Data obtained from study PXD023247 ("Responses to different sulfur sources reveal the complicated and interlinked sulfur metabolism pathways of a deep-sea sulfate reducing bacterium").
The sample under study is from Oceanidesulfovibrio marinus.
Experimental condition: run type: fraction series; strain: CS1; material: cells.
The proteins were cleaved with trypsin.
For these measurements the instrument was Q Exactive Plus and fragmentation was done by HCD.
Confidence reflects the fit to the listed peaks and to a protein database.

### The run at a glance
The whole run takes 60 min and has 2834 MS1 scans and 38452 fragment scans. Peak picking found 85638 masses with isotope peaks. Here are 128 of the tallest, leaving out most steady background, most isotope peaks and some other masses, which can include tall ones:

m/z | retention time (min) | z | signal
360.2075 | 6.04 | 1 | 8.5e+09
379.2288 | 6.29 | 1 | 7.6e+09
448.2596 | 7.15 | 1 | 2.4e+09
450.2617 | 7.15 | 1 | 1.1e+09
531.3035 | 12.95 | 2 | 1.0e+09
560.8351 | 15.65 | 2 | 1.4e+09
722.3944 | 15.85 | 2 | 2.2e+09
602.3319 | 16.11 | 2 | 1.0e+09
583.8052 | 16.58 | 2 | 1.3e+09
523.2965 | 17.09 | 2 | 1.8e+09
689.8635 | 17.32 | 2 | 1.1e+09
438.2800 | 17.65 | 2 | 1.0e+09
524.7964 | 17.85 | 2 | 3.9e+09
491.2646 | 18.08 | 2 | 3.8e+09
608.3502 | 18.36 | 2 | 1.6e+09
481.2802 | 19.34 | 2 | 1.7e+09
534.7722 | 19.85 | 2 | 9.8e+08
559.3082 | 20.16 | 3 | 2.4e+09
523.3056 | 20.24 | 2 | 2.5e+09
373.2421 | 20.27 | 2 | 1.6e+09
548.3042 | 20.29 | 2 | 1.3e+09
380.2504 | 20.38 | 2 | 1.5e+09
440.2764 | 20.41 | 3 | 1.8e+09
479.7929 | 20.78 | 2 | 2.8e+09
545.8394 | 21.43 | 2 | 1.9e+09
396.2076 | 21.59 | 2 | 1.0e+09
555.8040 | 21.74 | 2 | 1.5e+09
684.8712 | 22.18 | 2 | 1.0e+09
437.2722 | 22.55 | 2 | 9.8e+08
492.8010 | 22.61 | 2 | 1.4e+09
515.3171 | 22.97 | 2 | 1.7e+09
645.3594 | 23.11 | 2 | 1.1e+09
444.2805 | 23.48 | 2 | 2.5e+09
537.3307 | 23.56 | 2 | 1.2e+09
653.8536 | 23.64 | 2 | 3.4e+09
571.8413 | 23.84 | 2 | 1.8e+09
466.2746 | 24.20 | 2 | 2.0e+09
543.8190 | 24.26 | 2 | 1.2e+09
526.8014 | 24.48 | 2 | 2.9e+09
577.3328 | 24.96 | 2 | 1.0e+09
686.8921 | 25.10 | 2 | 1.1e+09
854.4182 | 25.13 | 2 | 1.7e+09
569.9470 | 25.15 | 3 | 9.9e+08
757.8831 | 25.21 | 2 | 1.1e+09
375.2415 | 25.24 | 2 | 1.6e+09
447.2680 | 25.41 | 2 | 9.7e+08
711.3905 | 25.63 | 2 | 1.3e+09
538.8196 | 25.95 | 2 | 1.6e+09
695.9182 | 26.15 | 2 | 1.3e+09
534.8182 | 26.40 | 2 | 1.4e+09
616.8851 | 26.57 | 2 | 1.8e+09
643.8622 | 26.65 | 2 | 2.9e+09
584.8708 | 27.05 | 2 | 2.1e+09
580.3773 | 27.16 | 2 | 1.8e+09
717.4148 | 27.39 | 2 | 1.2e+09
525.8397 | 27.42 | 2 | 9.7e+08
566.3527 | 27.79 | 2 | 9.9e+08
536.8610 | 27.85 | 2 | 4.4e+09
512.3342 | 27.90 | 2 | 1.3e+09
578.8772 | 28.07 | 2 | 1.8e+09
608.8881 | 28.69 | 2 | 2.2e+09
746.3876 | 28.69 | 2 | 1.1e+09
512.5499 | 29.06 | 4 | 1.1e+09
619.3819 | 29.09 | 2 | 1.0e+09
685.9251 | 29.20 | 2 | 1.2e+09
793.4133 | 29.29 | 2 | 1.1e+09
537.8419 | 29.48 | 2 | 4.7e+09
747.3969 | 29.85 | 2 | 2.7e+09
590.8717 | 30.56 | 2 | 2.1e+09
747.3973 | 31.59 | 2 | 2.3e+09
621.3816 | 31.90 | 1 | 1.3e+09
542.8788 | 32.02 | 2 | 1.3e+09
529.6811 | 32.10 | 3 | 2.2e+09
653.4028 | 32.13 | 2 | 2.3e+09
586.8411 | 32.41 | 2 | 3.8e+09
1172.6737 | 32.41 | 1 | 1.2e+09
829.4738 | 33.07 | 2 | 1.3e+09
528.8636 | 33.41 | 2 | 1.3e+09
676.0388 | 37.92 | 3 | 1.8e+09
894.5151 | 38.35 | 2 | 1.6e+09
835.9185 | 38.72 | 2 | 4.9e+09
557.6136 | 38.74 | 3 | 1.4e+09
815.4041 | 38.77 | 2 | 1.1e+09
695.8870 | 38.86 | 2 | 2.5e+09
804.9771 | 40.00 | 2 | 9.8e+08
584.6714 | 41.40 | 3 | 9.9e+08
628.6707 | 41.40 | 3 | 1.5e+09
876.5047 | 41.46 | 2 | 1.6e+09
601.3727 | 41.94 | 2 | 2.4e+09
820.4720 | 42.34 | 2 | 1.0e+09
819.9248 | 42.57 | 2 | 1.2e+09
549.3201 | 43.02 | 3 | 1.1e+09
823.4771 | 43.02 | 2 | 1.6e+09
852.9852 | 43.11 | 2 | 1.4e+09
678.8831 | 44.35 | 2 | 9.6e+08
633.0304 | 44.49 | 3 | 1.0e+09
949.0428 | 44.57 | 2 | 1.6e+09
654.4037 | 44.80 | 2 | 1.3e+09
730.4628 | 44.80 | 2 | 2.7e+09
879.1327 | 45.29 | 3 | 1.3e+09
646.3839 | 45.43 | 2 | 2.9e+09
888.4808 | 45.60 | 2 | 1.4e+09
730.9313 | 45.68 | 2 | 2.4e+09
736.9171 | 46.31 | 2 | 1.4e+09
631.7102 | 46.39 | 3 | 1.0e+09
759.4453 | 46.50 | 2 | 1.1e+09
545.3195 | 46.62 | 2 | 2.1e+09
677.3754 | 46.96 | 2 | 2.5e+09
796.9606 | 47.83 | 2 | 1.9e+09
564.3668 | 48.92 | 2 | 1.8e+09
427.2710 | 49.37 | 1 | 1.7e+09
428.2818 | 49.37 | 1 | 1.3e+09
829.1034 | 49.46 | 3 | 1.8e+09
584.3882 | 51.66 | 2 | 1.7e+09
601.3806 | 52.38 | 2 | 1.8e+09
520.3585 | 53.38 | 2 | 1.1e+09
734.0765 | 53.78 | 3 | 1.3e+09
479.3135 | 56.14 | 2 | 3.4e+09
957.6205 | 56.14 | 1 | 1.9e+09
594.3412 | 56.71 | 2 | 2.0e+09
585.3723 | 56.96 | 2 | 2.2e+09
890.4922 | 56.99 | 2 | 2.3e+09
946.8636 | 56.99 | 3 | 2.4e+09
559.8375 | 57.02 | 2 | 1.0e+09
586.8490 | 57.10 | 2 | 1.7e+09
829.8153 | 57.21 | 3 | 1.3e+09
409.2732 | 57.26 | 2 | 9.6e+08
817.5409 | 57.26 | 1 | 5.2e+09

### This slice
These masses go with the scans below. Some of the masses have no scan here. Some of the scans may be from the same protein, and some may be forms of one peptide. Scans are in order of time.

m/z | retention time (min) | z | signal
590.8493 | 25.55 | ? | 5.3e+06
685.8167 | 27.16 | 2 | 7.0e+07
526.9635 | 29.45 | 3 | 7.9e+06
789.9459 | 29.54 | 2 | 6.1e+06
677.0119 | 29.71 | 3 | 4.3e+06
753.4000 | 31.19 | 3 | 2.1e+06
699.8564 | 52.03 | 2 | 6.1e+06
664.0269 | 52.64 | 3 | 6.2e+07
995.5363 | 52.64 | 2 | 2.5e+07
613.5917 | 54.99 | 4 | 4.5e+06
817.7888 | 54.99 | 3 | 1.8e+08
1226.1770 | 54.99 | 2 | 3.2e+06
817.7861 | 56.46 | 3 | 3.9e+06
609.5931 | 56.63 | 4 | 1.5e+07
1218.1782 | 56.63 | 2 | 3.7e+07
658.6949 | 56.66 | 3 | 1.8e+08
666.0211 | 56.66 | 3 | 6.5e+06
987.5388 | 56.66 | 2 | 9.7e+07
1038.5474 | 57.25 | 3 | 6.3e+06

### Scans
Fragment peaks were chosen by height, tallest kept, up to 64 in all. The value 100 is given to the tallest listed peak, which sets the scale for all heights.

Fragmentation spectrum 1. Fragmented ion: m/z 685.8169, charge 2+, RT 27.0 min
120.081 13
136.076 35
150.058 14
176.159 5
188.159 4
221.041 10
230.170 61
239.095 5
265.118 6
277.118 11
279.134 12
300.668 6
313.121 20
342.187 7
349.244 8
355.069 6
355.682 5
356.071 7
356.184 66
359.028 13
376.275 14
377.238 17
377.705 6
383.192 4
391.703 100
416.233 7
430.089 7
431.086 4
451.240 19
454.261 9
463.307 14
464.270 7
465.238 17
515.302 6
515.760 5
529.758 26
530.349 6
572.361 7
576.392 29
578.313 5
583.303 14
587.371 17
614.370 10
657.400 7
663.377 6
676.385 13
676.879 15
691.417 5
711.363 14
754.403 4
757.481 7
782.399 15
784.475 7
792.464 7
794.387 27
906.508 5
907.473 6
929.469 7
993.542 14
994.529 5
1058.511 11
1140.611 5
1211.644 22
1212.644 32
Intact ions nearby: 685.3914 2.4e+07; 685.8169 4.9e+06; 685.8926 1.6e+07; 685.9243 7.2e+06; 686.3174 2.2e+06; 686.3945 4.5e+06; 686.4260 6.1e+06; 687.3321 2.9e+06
Top candidate: (tmt)-SHEQAFEYM
P(correct): 99%
Source protein: Enolase (eno, A0A6P1ZJP1)
Fragment matches: y1 = 150.058, y2 = 313.121, b2 = 454.261, b3 = 583.303, b4 = 711.363, b4++ = 356.184, b5 = 782.399, b5++ = 391.703, b6 = 929.469, b6++ = 465.238, b7 = 1058.511, b7++ = 529.758, b5-NH3++ = 383.192, a5 = 754.403, FE internal = 277.118, immonium F = 120.081, immonium Y = 136.076, tag ion = 230.170

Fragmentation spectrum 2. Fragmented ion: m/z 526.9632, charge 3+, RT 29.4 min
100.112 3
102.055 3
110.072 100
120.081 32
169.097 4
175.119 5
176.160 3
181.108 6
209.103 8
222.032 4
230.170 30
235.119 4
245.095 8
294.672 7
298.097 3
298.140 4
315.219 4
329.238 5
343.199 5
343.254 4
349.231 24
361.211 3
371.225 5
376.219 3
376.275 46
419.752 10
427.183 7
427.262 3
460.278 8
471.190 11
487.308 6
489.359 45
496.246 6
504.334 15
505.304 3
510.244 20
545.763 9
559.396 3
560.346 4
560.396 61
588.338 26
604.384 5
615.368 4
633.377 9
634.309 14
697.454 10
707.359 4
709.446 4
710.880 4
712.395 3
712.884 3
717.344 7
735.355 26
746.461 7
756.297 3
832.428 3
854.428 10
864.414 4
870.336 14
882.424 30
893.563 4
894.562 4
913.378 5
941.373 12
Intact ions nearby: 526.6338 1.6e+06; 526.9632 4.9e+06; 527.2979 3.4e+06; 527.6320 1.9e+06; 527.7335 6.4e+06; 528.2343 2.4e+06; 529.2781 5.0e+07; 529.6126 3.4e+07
Top candidate: (tmt)-MGSETFHALK(tmt)
P(correct): 99%
Source protein: Enolase (eno, A0A6P1ZJP1)
Fragment matches: y1 = 376.275, y2 = 489.359, y3 = 560.396, y4 = 697.454, y4++ = 349.231, b1 = 361.211, b4 = 634.309, b5 = 735.355, b6 = 882.424, b7++ = 510.244, b8++ = 545.763, b5-H2O = 717.344, b6-H2O = 864.414, a5 = 707.359, a6 = 854.428, HA-CO internal = 181.108, HA internal = 209.103, immonium E = 102.055, immonium H = 110.072, immonium F = 120.081, tag ion = 230.170

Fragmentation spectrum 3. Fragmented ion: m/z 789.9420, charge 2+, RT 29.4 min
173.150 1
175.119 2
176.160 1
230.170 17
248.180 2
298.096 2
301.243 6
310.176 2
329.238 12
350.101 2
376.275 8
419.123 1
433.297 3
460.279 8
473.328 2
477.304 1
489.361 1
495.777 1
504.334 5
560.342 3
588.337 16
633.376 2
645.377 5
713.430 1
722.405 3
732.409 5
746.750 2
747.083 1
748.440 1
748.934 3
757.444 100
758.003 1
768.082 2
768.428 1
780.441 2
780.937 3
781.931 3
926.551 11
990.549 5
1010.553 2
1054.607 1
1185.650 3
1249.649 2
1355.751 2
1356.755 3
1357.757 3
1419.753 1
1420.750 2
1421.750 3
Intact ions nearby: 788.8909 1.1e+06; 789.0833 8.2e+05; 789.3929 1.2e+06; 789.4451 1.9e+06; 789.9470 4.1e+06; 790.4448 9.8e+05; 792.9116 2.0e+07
Top candidate: (tmt)-MGSETFHALK(tmt)
P(correct): 60%
Competing matches: (tmt)-VMQPM(ox)LEQK(tmt) selected as M+1 (confidence 15%)
Source protein: Enolase (eno, A0A6P1ZJP1), if the peptide is right
Fragment matches (first sequence): y1 = 376.275, y2 = 489.361, parent-H2O++ = 780.937, tag ion = 230.170

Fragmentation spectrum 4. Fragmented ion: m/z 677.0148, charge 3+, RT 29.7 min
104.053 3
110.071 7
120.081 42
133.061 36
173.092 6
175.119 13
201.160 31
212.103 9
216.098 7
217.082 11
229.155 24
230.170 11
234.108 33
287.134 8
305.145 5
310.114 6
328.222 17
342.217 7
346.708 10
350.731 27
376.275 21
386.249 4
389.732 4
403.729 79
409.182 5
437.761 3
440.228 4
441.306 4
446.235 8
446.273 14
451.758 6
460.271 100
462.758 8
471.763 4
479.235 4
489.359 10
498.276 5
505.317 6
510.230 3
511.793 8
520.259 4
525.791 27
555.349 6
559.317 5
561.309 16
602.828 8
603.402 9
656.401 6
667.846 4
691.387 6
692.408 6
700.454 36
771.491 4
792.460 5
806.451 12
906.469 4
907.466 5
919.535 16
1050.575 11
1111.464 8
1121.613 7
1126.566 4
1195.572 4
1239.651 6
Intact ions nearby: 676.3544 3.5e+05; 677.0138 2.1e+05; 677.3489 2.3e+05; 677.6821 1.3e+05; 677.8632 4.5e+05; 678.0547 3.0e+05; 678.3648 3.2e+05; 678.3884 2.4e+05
Top candidate: DGHVTSVGDEGGFAPNLK(tmt)
P(correct): 99%
Source protein: Enolase (eno, A0A6P1ZJP1)
Fragment matches: y1 = 376.275, y2 = 489.359, y3 = 603.402, y4 = 700.454, y4++ = 350.731, y5 = 771.491, y5++ = 386.249, b3 = 310.114, b4 = 409.182, b5 = 510.230, b12 = 1111.464, y4-NH3++ = 342.217, immonium H = 110.071, immonium F = 120.081, tag ion = 230.170

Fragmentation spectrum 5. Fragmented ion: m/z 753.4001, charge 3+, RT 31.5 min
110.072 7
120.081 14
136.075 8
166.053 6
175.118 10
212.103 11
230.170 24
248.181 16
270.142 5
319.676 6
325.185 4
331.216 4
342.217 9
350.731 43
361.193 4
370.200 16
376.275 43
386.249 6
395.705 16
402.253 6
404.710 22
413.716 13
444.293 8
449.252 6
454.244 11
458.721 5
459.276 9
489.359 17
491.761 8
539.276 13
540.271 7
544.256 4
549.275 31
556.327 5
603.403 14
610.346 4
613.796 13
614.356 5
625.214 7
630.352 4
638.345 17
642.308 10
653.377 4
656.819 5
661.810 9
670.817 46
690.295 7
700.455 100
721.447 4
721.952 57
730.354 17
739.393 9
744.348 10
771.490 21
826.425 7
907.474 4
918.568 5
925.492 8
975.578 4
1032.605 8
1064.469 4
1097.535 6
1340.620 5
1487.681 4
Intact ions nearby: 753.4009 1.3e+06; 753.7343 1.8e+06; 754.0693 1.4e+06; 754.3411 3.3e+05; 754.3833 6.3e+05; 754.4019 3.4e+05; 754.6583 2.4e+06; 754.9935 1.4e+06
Relative to scan 4, the neutral mass is about 229.16 Da heavier. Recurring here: scan 4's y1, y2, y3, y4, y4++, y5 and y5++. Moved by the same mass: scan 4's b3 to 539.276, b4 to 638.345, b5 to 739.393, b12 to 1340.620.
Top candidate: (tmt)-DGHVTSVGDEGGFAPNLK(tmt)
P(correct): 99%
Source protein: Enolase (eno, A0A6P1ZJP1)
Fragment matches: y1 = 376.275, y2 = 489.359, y3 = 603.403, y4 = 700.455, y4++ = 350.731, y5 = 771.490, y5++ = 386.249, y6 = 918.568, y7 = 975.578, y8 = 1032.605, b3 = 539.276, b3++ = 270.142, b4 = 638.345, b4++ = 319.676, b5 = 739.393, b5++ = 370.200, b6 = 826.425, b6++ = 413.716, b7 = 925.492, b8++ = 491.761, b9 = 1097.535, b9++ = 549.275, b10++ = 613.796, b11++ = 642.308, b12 = 1340.620, b12++ = 670.817, b13 = 1487.681, b13++ = 744.348, y4-NH3++ = 342.217, b5-H2O++ = 361.193, b6-H2O++ = 404.710, b7-H2O = 907.474, b7-H2O++ = 454.244, b9-H2O++ = 540.271, b12-H2O++ = 661.810, a4 = 610.346, PN internal = 212.103, PNL internal = 325.185, immonium H = 110.072, immonium F = 120.081, tag ion = 230.170

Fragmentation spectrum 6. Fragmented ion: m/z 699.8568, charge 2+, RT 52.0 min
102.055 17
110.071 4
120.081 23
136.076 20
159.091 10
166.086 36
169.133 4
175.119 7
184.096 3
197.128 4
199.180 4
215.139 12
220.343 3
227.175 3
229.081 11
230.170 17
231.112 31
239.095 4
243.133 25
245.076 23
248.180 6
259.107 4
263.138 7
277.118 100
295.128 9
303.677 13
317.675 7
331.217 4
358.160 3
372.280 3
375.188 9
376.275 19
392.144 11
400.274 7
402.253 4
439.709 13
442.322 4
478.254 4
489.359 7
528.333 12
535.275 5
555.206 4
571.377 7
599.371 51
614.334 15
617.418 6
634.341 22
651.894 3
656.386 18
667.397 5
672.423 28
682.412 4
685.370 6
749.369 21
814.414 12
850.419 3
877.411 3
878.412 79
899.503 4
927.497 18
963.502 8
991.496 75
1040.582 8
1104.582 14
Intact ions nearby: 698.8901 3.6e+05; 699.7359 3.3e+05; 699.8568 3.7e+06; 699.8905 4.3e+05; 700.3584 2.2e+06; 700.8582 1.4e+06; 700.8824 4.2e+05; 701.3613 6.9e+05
Top candidate: (tmt)-TM(ox)GVDELIEF
P(correct): 99%
Source protein: Enolase (eno, A0A6P1ZJP1)
Fragment matches: y1 = 166.086, y2 = 295.128, b1 = 331.217, b2 = 478.254, b3 = 535.275, b4 = 634.341, b5 = 749.369, b6 = 878.412, b7 = 991.496, b8 = 1104.582, y2-H2O = 277.118, b5-CH4SO = 685.370, b6-CH4SO = 814.414, b7-CH4SO = 927.497, b8-CH4SO = 1040.582, a6 = 850.419, a7 = 963.502, LI-CO internal = 199.180, EL-CO internal = 215.139, LI internal = 227.175, EL internal = 243.133, DE internal = 245.076, DEL internal = 358.160, immonium E = 102.055, immonium F = 120.081, tag ion = 230.170

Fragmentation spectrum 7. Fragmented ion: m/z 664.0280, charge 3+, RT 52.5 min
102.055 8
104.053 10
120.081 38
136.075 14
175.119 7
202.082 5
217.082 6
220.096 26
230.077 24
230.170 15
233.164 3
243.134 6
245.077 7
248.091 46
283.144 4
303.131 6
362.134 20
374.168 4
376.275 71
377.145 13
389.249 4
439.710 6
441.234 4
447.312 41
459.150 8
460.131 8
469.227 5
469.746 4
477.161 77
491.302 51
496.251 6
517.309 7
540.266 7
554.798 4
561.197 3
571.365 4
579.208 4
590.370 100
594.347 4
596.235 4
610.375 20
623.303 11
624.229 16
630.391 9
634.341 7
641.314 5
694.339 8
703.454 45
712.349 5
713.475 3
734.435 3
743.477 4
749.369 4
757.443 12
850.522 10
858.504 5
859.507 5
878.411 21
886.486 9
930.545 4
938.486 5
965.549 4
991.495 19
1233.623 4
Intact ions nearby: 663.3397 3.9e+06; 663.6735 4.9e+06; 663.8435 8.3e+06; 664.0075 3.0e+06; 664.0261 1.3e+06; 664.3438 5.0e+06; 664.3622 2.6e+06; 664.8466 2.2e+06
Relative to scan 6, this peptide measures about 591.36 Da heavier. Shared peaks include that scan's b4, b5, b6 and b7. Shifted by that mass: that scan's y1 to 757.443 (y4 here), y2 to 886.486 (y5 here).
Top candidate: (tmt)-TM(ox)GVDELIEFYAK(tmt)
P(correct): 99%
Source protein: Enolase (eno, A0A6P1ZJP1)
Fragment matches: y1 = 376.275, y2 = 447.312, y3 = 610.375, y4 = 757.443, y5 = 886.486, b4 = 634.341, b5 = 749.369, b6 = 878.411, b7 = 991.495, b9 = 1233.623, immonium E = 102.055, immonium M = 104.053, immonium F = 120.081, immonium Y = 136.075, tag ion = 230.170

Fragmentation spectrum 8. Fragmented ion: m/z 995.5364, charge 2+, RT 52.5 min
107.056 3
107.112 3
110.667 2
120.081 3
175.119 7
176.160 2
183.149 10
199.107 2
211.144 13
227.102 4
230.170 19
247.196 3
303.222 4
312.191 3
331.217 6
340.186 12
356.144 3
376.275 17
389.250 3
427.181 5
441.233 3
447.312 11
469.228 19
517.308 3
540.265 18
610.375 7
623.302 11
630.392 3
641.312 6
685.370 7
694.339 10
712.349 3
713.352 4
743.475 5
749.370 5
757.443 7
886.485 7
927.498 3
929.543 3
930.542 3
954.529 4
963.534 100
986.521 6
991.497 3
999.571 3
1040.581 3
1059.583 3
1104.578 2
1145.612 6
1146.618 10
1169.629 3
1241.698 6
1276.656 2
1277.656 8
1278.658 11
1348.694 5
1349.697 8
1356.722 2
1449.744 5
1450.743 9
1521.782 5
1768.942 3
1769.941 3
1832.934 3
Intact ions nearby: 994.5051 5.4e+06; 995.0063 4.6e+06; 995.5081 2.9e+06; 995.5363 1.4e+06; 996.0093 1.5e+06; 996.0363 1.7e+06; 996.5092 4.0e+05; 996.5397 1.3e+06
The same neutral mass as scan 7, at another charge and at about the same time. Recurring here: that scan's b5, b7, y1, y2, y3, y4 and y5.
Top candidate: (tmt)-TM(ox)GVDELIEFYAK(tmt)
P(correct): 99%
Source protein: Enolase (eno, A0A6P1ZJP1)
Fragment matches: y1 = 376.275, y2 = 447.312, y3 = 610.375, y4 = 757.443, y5 = 886.485, y6 = 999.571, y8 = 1241.698, y9 = 1356.722, b1 = 331.217, b5 = 749.370, b7 = 991.497, b8 = 1104.578, b5-CH4SO = 685.370, b7-CH4SO = 927.498, b8-CH4SO = 1040.581, b9-CH4SO = 1169.629, a1 = 303.222, parent-CH4SO++ = 963.534, parent-H2O++ = 986.521, immonium F = 120.081, tag ion = 230.170

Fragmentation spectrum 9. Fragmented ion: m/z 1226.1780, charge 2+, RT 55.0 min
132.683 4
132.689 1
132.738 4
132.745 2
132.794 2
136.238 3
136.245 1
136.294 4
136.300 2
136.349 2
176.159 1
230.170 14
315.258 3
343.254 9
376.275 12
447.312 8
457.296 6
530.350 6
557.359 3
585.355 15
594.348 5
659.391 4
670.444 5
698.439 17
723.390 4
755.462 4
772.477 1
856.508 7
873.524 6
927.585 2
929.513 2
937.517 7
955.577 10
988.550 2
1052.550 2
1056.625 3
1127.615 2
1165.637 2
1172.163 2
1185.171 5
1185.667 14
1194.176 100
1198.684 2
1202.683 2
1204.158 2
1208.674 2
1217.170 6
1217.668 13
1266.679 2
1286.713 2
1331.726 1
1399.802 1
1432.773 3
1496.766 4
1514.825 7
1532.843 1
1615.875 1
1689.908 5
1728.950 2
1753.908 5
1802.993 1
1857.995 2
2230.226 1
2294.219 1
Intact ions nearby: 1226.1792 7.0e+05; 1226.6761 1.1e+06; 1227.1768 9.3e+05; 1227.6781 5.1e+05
Top candidate: (tmt)-LNQIGTVTETLDTIEM(ox)AK(tmt)
P(correct): 99%
Source protein: Enolase (eno, A0A6P1ZJP1)
Fragment matches: y1 = 376.275, y2 = 447.312, y3 = 594.348, y4 = 723.390, y6 = 937.517, y7 = 1052.550, y8 = 1165.637, y9 = 1266.679, y11 = 1496.766, y14 = 1753.908, b1 = 343.254, b2 = 457.296, b3 = 585.355, b4 = 698.439, b5 = 755.462, b6 = 856.508, b7 = 955.577, b8 = 1056.625, b9 = 1185.667, b10 = 1286.713, b11 = 1399.802, b12 = 1514.825, b13 = 1615.875, b14 = 1728.950, b15 = 1857.995, y3-CH4SO = 530.350, y4-CH4SO = 659.391, y5-CH4SO = 772.477, y6-CH4SO = 873.524, y7-CH4SO = 988.550, y9-CH4SO = 1202.683, y10-CH4SO = 1331.726, y11-CH4SO = 1432.773, y14-CH4SO = 1689.908, y15-CH4SO = 1802.993, a1 = 315.258, a3 = 557.359, a4 = 670.444, a7 = 927.585, parent-CH4SO++ = 1194.176, parent-H2O++ = 1217.170, parent-NH3++ = 1217.668, tag ion = 230.170

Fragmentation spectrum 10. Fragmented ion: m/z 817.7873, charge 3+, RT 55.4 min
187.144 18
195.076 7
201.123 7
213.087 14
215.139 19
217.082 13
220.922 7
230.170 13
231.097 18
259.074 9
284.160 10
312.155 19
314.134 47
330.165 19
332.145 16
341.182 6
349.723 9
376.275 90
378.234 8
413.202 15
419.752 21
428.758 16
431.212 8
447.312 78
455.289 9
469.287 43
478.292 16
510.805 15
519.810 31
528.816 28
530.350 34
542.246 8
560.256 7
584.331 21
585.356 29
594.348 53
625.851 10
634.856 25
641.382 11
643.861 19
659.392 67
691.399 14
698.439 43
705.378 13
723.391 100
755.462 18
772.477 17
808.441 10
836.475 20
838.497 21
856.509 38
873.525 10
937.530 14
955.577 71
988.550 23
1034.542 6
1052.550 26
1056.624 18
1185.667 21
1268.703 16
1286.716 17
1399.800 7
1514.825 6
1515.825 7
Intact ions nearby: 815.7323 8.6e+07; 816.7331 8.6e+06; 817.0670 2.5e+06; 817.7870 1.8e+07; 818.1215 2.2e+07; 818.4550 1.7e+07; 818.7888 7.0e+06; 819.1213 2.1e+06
Same neutral mass as scan 9, at another charge and at about the same time. Shared peaks include that scan's b11, b12, y1, y2, y3, y4, y6 and y7.
Top candidate: (tmt)-LNQIGTVTETLDTIEM(ox)AK(tmt)
P(correct): 99%
Source protein: Enolase (eno, A0A6P1ZJP1)
Fragment matches: y1 = 376.275, y2 = 447.312, y3 = 594.348, y4 = 723.391, y5 = 836.475, y6 = 937.530, y7 = 1052.550, b3 = 585.356, b4 = 698.439, b5 = 755.462, b6 = 856.509, b7 = 955.577, b8 = 1056.624, b9 = 1185.667, b10 = 1286.716, b11 = 1399.800, b12 = 1514.825, y3-CH4SO = 530.350, y4-CH4SO = 659.392, y4-H2O = 705.378, y5-CH4SO = 772.477, y6-CH4SO = 873.525, y7-CH4SO = 988.550, y7-H2O = 1034.542, b6-H2O = 838.497, b10-H2O = 1268.703, TL-CO internal = 187.144, TV internal = 201.123, TE-H2O internal = 213.087, TL internal = 215.139, DT internal = 217.082, TE internal = 231.097, VTE-H2O internal = 312.155, TET-H2O internal = 314.134, VTE internal = 330.165, TET internal = 332.145, TVTE internal = 431.212, tag ion = 230.170, b12 M+1 = 1515.825

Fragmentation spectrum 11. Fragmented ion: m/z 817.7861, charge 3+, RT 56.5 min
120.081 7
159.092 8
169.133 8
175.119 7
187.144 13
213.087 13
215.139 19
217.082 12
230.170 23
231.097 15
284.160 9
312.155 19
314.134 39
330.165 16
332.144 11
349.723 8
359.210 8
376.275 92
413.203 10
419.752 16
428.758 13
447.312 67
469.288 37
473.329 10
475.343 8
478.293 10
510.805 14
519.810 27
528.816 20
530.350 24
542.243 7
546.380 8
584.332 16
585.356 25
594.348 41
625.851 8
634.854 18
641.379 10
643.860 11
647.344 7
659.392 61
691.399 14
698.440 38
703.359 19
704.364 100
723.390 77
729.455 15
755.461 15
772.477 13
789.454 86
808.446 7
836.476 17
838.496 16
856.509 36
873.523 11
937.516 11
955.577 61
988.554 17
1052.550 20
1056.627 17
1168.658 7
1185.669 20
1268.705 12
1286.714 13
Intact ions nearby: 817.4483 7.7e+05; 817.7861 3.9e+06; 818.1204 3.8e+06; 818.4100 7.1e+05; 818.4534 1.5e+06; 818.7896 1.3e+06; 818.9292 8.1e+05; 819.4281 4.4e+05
The same precursor as scan 10. Recurring here: that scan's b10, y1, y2, y3, y4, y5, y6 and y7.
Top candidate: (tmt)-LNQIGTVTETLDTIEM(ox)AK(tmt)
P(correct): 99%
Source protein: Enolase (eno, A0A6P1ZJP1)
Fragment matches: y1 = 376.275, y2 = 447.312, y3 = 594.348, y4 = 723.390, y5 = 836.476, y6 = 937.516, y7 = 1052.550, b3 = 585.356, b4 = 698.440, b5 = 755.461, b6 = 856.509, b7 = 955.577, b8 = 1056.627, b9 = 1185.669, b10 = 1286.714, y3-CH4SO = 530.350, y4-CH4SO = 659.392, y5-CH4SO = 772.477, y6-CH4SO = 873.523, y7-CH4SO = 988.554, b6-H2O = 838.496, b10-H2O = 1268.705, TL-CO internal = 187.144, TE-H2O internal = 213.087, TL internal = 215.139, DT internal = 217.082, TE internal = 231.097, VTE-H2O internal = 312.155, TET-H2O internal = 314.134, VTE internal = 330.165, TET internal = 332.144, tag ion = 230.170

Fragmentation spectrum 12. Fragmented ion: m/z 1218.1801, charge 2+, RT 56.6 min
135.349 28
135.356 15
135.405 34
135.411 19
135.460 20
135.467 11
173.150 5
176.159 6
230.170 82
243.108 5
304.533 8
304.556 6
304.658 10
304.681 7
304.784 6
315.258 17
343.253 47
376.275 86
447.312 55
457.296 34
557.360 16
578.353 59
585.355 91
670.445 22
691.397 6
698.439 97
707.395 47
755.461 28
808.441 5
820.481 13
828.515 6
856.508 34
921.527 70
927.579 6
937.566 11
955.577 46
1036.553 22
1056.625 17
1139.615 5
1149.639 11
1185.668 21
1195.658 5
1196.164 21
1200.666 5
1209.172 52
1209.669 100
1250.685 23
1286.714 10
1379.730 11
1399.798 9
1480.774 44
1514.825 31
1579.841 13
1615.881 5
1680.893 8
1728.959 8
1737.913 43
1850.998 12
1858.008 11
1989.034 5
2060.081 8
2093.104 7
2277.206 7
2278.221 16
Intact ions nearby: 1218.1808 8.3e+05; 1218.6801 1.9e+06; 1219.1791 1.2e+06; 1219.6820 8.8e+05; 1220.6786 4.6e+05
Relative to scan 11, the neutral mass is about 15.99 Da lighter. The peaks in common include that scan's b5, b6, b7, b8, b9, b10, y1 and y2. Moved by the same mass: scan 11's y3 to 578.353, y4 to 707.395, y5 to 820.481, y6 to 921.527, y7 to 1036.553.
Top candidate: (tmt)-LNQIGTVTETLDTIEMAK(tmt)
P(correct): 99%
Source protein: Enolase (eno, A0A6P1ZJP1)
Fragment matches: y1 = 376.275, y2 = 447.312, y3 = 578.353, y4 = 707.395, y5 = 820.481, y6 = 921.527, y7 = 1036.553, y8 = 1149.639, y9 = 1250.685, y10 = 1379.730, y11 = 1480.774, y12 = 1579.841, y13 = 1680.893, y14 = 1737.913, y15 = 1850.998, y17 = 2093.104, b1 = 343.253, b2 = 457.296, b3 = 585.355, b4 = 698.439, b5 = 755.461, b6 = 856.508, b7 = 955.577, b8 = 1056.625, b9 = 1185.668, b10 = 1286.714, b11 = 1399.798, b12 = 1514.825, b13 = 1615.881, b14 = 1728.959, b15 = 1858.008, b16 = 1989.034, b17 = 2060.081, b7-H2O = 937.566, a1 = 315.258, a3 = 557.360, a4 = 670.445, a6 = 828.515, a7 = 927.579, parent-H2O++ = 1209.172, parent-NH3++ = 1209.669, NQ internal = 243.108, tag ion = 230.170

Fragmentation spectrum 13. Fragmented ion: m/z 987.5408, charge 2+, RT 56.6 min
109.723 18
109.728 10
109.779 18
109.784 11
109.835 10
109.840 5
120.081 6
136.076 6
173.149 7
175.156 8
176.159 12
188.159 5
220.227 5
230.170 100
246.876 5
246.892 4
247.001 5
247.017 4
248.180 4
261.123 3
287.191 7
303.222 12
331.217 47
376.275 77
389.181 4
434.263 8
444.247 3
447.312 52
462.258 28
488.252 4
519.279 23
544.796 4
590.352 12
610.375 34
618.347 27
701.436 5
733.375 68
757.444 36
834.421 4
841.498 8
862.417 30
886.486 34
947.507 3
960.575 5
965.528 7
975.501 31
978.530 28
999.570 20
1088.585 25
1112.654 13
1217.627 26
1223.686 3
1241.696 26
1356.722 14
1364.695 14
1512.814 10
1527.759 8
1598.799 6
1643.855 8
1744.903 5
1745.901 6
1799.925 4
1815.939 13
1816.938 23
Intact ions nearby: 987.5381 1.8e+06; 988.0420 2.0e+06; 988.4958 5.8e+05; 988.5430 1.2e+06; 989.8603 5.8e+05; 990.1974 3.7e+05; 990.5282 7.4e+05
Against scan 8, this peptide measures about 15.99 Da lighter. Recurring here: scan 8's y1, y2, y3, y4, y5, y6, y8 and y9. Moved by the same mass: scan 8's b5 to 733.375, b7 to 975.501, b8 to 1088.585.
Top candidate: (tmt)-TMGVDELIEFYAK(tmt)
P(correct): 99%
Source protein: Enolase (eno, A0A6P1ZJP1)
Fragment matches: y1 = 376.275, y2 = 447.312, y3 = 610.375, y4 = 757.444, y5 = 886.486, y6 = 999.570, y7 = 1112.654, y8 = 1241.696, y9 = 1356.722, y11 = 1512.814, y12 = 1643.855, b1 = 331.217, b2 = 462.258, b3 = 519.279, b4 = 618.347, b5 = 733.375, b6 = 862.417, b7 = 975.501, b8 = 1088.585, b9 = 1217.627, b10 = 1364.695, b11 = 1527.759, b12 = 1598.799, y8-H2O = 1223.686, b2-H2O = 444.247, a1 = 303.222, a2 = 434.263, a4 = 590.352, a6 = 834.421, a7 = 947.507, parent-H2O++ = 978.530, immonium F = 120.081, immonium Y = 136.076, tag ion = 230.170

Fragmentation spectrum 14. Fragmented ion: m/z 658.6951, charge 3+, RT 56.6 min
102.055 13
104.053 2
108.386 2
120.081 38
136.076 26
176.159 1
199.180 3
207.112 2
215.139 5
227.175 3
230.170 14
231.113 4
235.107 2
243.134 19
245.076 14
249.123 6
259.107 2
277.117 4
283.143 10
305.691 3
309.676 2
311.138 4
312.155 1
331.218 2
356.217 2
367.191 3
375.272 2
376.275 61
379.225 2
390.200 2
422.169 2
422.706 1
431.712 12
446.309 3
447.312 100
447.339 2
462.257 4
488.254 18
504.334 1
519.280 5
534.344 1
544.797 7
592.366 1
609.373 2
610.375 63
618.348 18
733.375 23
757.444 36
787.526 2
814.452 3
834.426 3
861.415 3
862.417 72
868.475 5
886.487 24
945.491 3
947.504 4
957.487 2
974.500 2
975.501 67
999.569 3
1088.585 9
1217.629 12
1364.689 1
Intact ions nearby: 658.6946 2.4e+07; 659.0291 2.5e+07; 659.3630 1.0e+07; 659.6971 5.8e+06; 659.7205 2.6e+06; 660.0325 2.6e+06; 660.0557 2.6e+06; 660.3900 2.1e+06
Same neutral mass as scan 13, at another charge and at about the same time. Shared peaks include scan 13's b9, b10, y1, y2, y3, y4, y5 and y6.
Top candidate: (tmt)-TMGVDELIEFYAK(tmt)
P(correct): 99%
Source protein: Enolase (eno, A0A6P1ZJP1)
Fragment matches: y1 = 376.275, y2 = 447.312, y3 = 610.375, y3++ = 305.691, y4 = 757.444, y4++ = 379.225, y5 = 886.487, y6 = 999.569, b1 = 331.218, b2 = 462.257, b3 = 519.280, b4 = 618.348, b5 = 733.375, b6 = 862.417, b7 = 975.501, b8 = 1088.585, b9 = 1217.629, b10 = 1364.689, y3-H2O = 592.366, y5-H2O = 868.475, b7-H2O = 957.487, a6 = 834.426, a7 = 947.504, LI-CO internal = 199.180, YA-CO internal = 207.112, EL-CO internal = 215.139, LI internal = 227.175, YA internal = 235.107, EL internal = 243.134, DE internal = 245.076, EF-CO internal = 249.123, EF-H2O internal = 259.107, EF internal = 277.117, FY-CO internal = 283.143, FY internal = 311.138, ELI internal = 356.217, IEF internal = 390.200, immonium E = 102.055, immonium M = 104.053, immonium F = 120.081, immonium Y = 136.076, tag ion = 230.170

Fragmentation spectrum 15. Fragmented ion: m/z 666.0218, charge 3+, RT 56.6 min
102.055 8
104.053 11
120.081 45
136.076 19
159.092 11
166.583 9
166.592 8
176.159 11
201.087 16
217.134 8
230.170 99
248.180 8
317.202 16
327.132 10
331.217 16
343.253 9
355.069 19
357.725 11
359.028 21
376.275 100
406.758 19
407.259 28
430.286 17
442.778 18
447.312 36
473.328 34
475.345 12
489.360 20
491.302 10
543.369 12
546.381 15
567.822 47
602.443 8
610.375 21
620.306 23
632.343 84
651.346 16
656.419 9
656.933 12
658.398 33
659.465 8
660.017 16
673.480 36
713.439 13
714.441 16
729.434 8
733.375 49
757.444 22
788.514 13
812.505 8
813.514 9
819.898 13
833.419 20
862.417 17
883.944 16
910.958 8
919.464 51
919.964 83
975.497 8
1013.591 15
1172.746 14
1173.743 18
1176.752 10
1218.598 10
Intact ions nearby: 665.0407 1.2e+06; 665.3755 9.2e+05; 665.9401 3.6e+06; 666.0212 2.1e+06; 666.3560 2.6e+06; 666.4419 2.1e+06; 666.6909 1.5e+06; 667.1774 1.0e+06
Compared with scan 13, the neutral mass is about 21.98 Da heavier. Recurring here: that scan's b1, b5, b6, b7, y1, y2, y3 and y4.
Top candidate: (tmt)-TMGVDELIEFYAK(tmt) and a sodium ion in place of a proton (+21.982 Da), position not fixed by the fragments
P(correct): 90%
Source protein: Enolase (eno, A0A6P1ZJP1)
Fragment matches: y1 = 376.275, y2 = 447.312, y3 = 610.375, y4 = 757.444, y7++ = 567.822, y8++ = 632.343, y12++ = 833.419, b1 = 331.217, b5 = 733.375, b6 = 862.417, b7 = 975.497, y2-NH3 = 430.286, parent-H2O+++ = 660.017, immonium E = 102.055, immonium M = 104.053, immonium F = 120.081, immonium Y = 136.076, tag ion = 230.170

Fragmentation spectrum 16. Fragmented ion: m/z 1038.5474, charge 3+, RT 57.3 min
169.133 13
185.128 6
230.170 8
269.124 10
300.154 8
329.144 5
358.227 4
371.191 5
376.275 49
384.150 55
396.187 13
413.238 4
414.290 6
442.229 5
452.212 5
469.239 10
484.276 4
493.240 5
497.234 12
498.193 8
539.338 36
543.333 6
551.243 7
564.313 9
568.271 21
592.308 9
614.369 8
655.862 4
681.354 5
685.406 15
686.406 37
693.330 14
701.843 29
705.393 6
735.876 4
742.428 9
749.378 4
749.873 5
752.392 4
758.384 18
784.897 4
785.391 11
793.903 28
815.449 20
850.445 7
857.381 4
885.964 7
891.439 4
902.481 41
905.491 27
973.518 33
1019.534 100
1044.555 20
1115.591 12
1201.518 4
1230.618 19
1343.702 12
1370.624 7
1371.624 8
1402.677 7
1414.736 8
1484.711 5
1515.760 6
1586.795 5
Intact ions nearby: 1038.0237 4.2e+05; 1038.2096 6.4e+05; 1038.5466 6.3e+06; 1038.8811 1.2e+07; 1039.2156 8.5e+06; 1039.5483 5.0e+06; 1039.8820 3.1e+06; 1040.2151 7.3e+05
Top candidate: (tmt)-AIEAAGYNPGNDIALAIDAAASEFYK(tmt)
P(correct): 99%
Source protein: Enolase (eno, A0A6P1ZJP1)
Fragment matches: y1 = 376.275, y2 = 539.338, y3 = 686.406, y4 = 815.449, y5 = 902.481, y6 = 973.518, y7 = 1044.555, y8 = 1115.591, y9 = 1230.618, y10 = 1343.702, y11 = 1414.736, b2 = 414.290, b3 = 543.333, b4 = 614.369, b5 = 685.406, b6 = 742.428, b7 = 905.491, b8 = 1019.534, b12 = 1402.677, b13 = 1515.760, b14 = 1586.795, IA internal = 185.128, NPG internal = 269.124, DIA internal = 300.154, EAAG internal = 329.144, AIDA internal = 371.191, PGND internal = 384.150, DIAL internal = 413.238, PGNDI internal = 497.234, PGNDIA internal = 568.271, tag ion = 230.170

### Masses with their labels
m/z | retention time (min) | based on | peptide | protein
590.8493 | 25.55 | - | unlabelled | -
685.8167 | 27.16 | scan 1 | (tmt)-SHEQAFEYM | eno
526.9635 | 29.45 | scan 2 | (tmt)-MGSETFHALK(tmt) | eno
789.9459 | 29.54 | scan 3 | (tmt)-MGSETFHALK(tmt) (uncertain) | eno, if the peptide is right
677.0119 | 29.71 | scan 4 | DGHVTSVGDEGGFAPNLK(tmt) | eno
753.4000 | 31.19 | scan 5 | (tmt)-DGHVTSVGDEGGFAPNLK(tmt) | eno
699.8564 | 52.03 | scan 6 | (tmt)-TM(ox)GVDELIEF | eno
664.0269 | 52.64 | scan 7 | (tmt)-TM(ox)GVDELIEFYAK(tmt) | eno
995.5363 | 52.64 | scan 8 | (tmt)-TM(ox)GVDELIEFYAK(tmt) | eno
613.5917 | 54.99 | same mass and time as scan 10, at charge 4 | (tmt)-LNQIGTVTETLDTIEM(ox)AK(tmt) | eno
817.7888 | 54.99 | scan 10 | (tmt)-LNQIGTVTETLDTIEM(ox)AK(tmt) | eno
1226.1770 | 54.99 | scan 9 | (tmt)-LNQIGTVTETLDTIEM(ox)AK(tmt) | eno
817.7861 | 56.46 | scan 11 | (tmt)-LNQIGTVTETLDTIEM(ox)AK(tmt) | eno
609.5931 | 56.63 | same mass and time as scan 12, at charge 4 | (tmt)-LNQIGTVTETLDTIEMAK(tmt) | eno
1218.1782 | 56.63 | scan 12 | (tmt)-LNQIGTVTETLDTIEMAK(tmt) | eno
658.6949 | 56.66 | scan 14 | (tmt)-TMGVDELIEFYAK(tmt) | eno
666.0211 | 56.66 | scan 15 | (tmt)-TMGVDELIEFYAK(tmt) with a sodium ion in place of a proton (+21.982 Da) (unlocalised) | eno
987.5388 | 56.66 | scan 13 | (tmt)-TMGVDELIEFYAK(tmt) | eno
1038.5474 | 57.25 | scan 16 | (tmt)-AIEAAGYNPGNDIALAIDAAASEFYK(tmt) | eno

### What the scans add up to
- Scans 1, 2, 4, 5, 6, 7, 8, 9, 10, 11, 12, 13, 14, 15 and 16: 7 peptides of Enolase (eno, A0A6P1ZJP1). These scans cover residues 181-190, 196-222, 225-250, 262-274 and 338-355 of its 436 residues. Scan 3 may belong here too.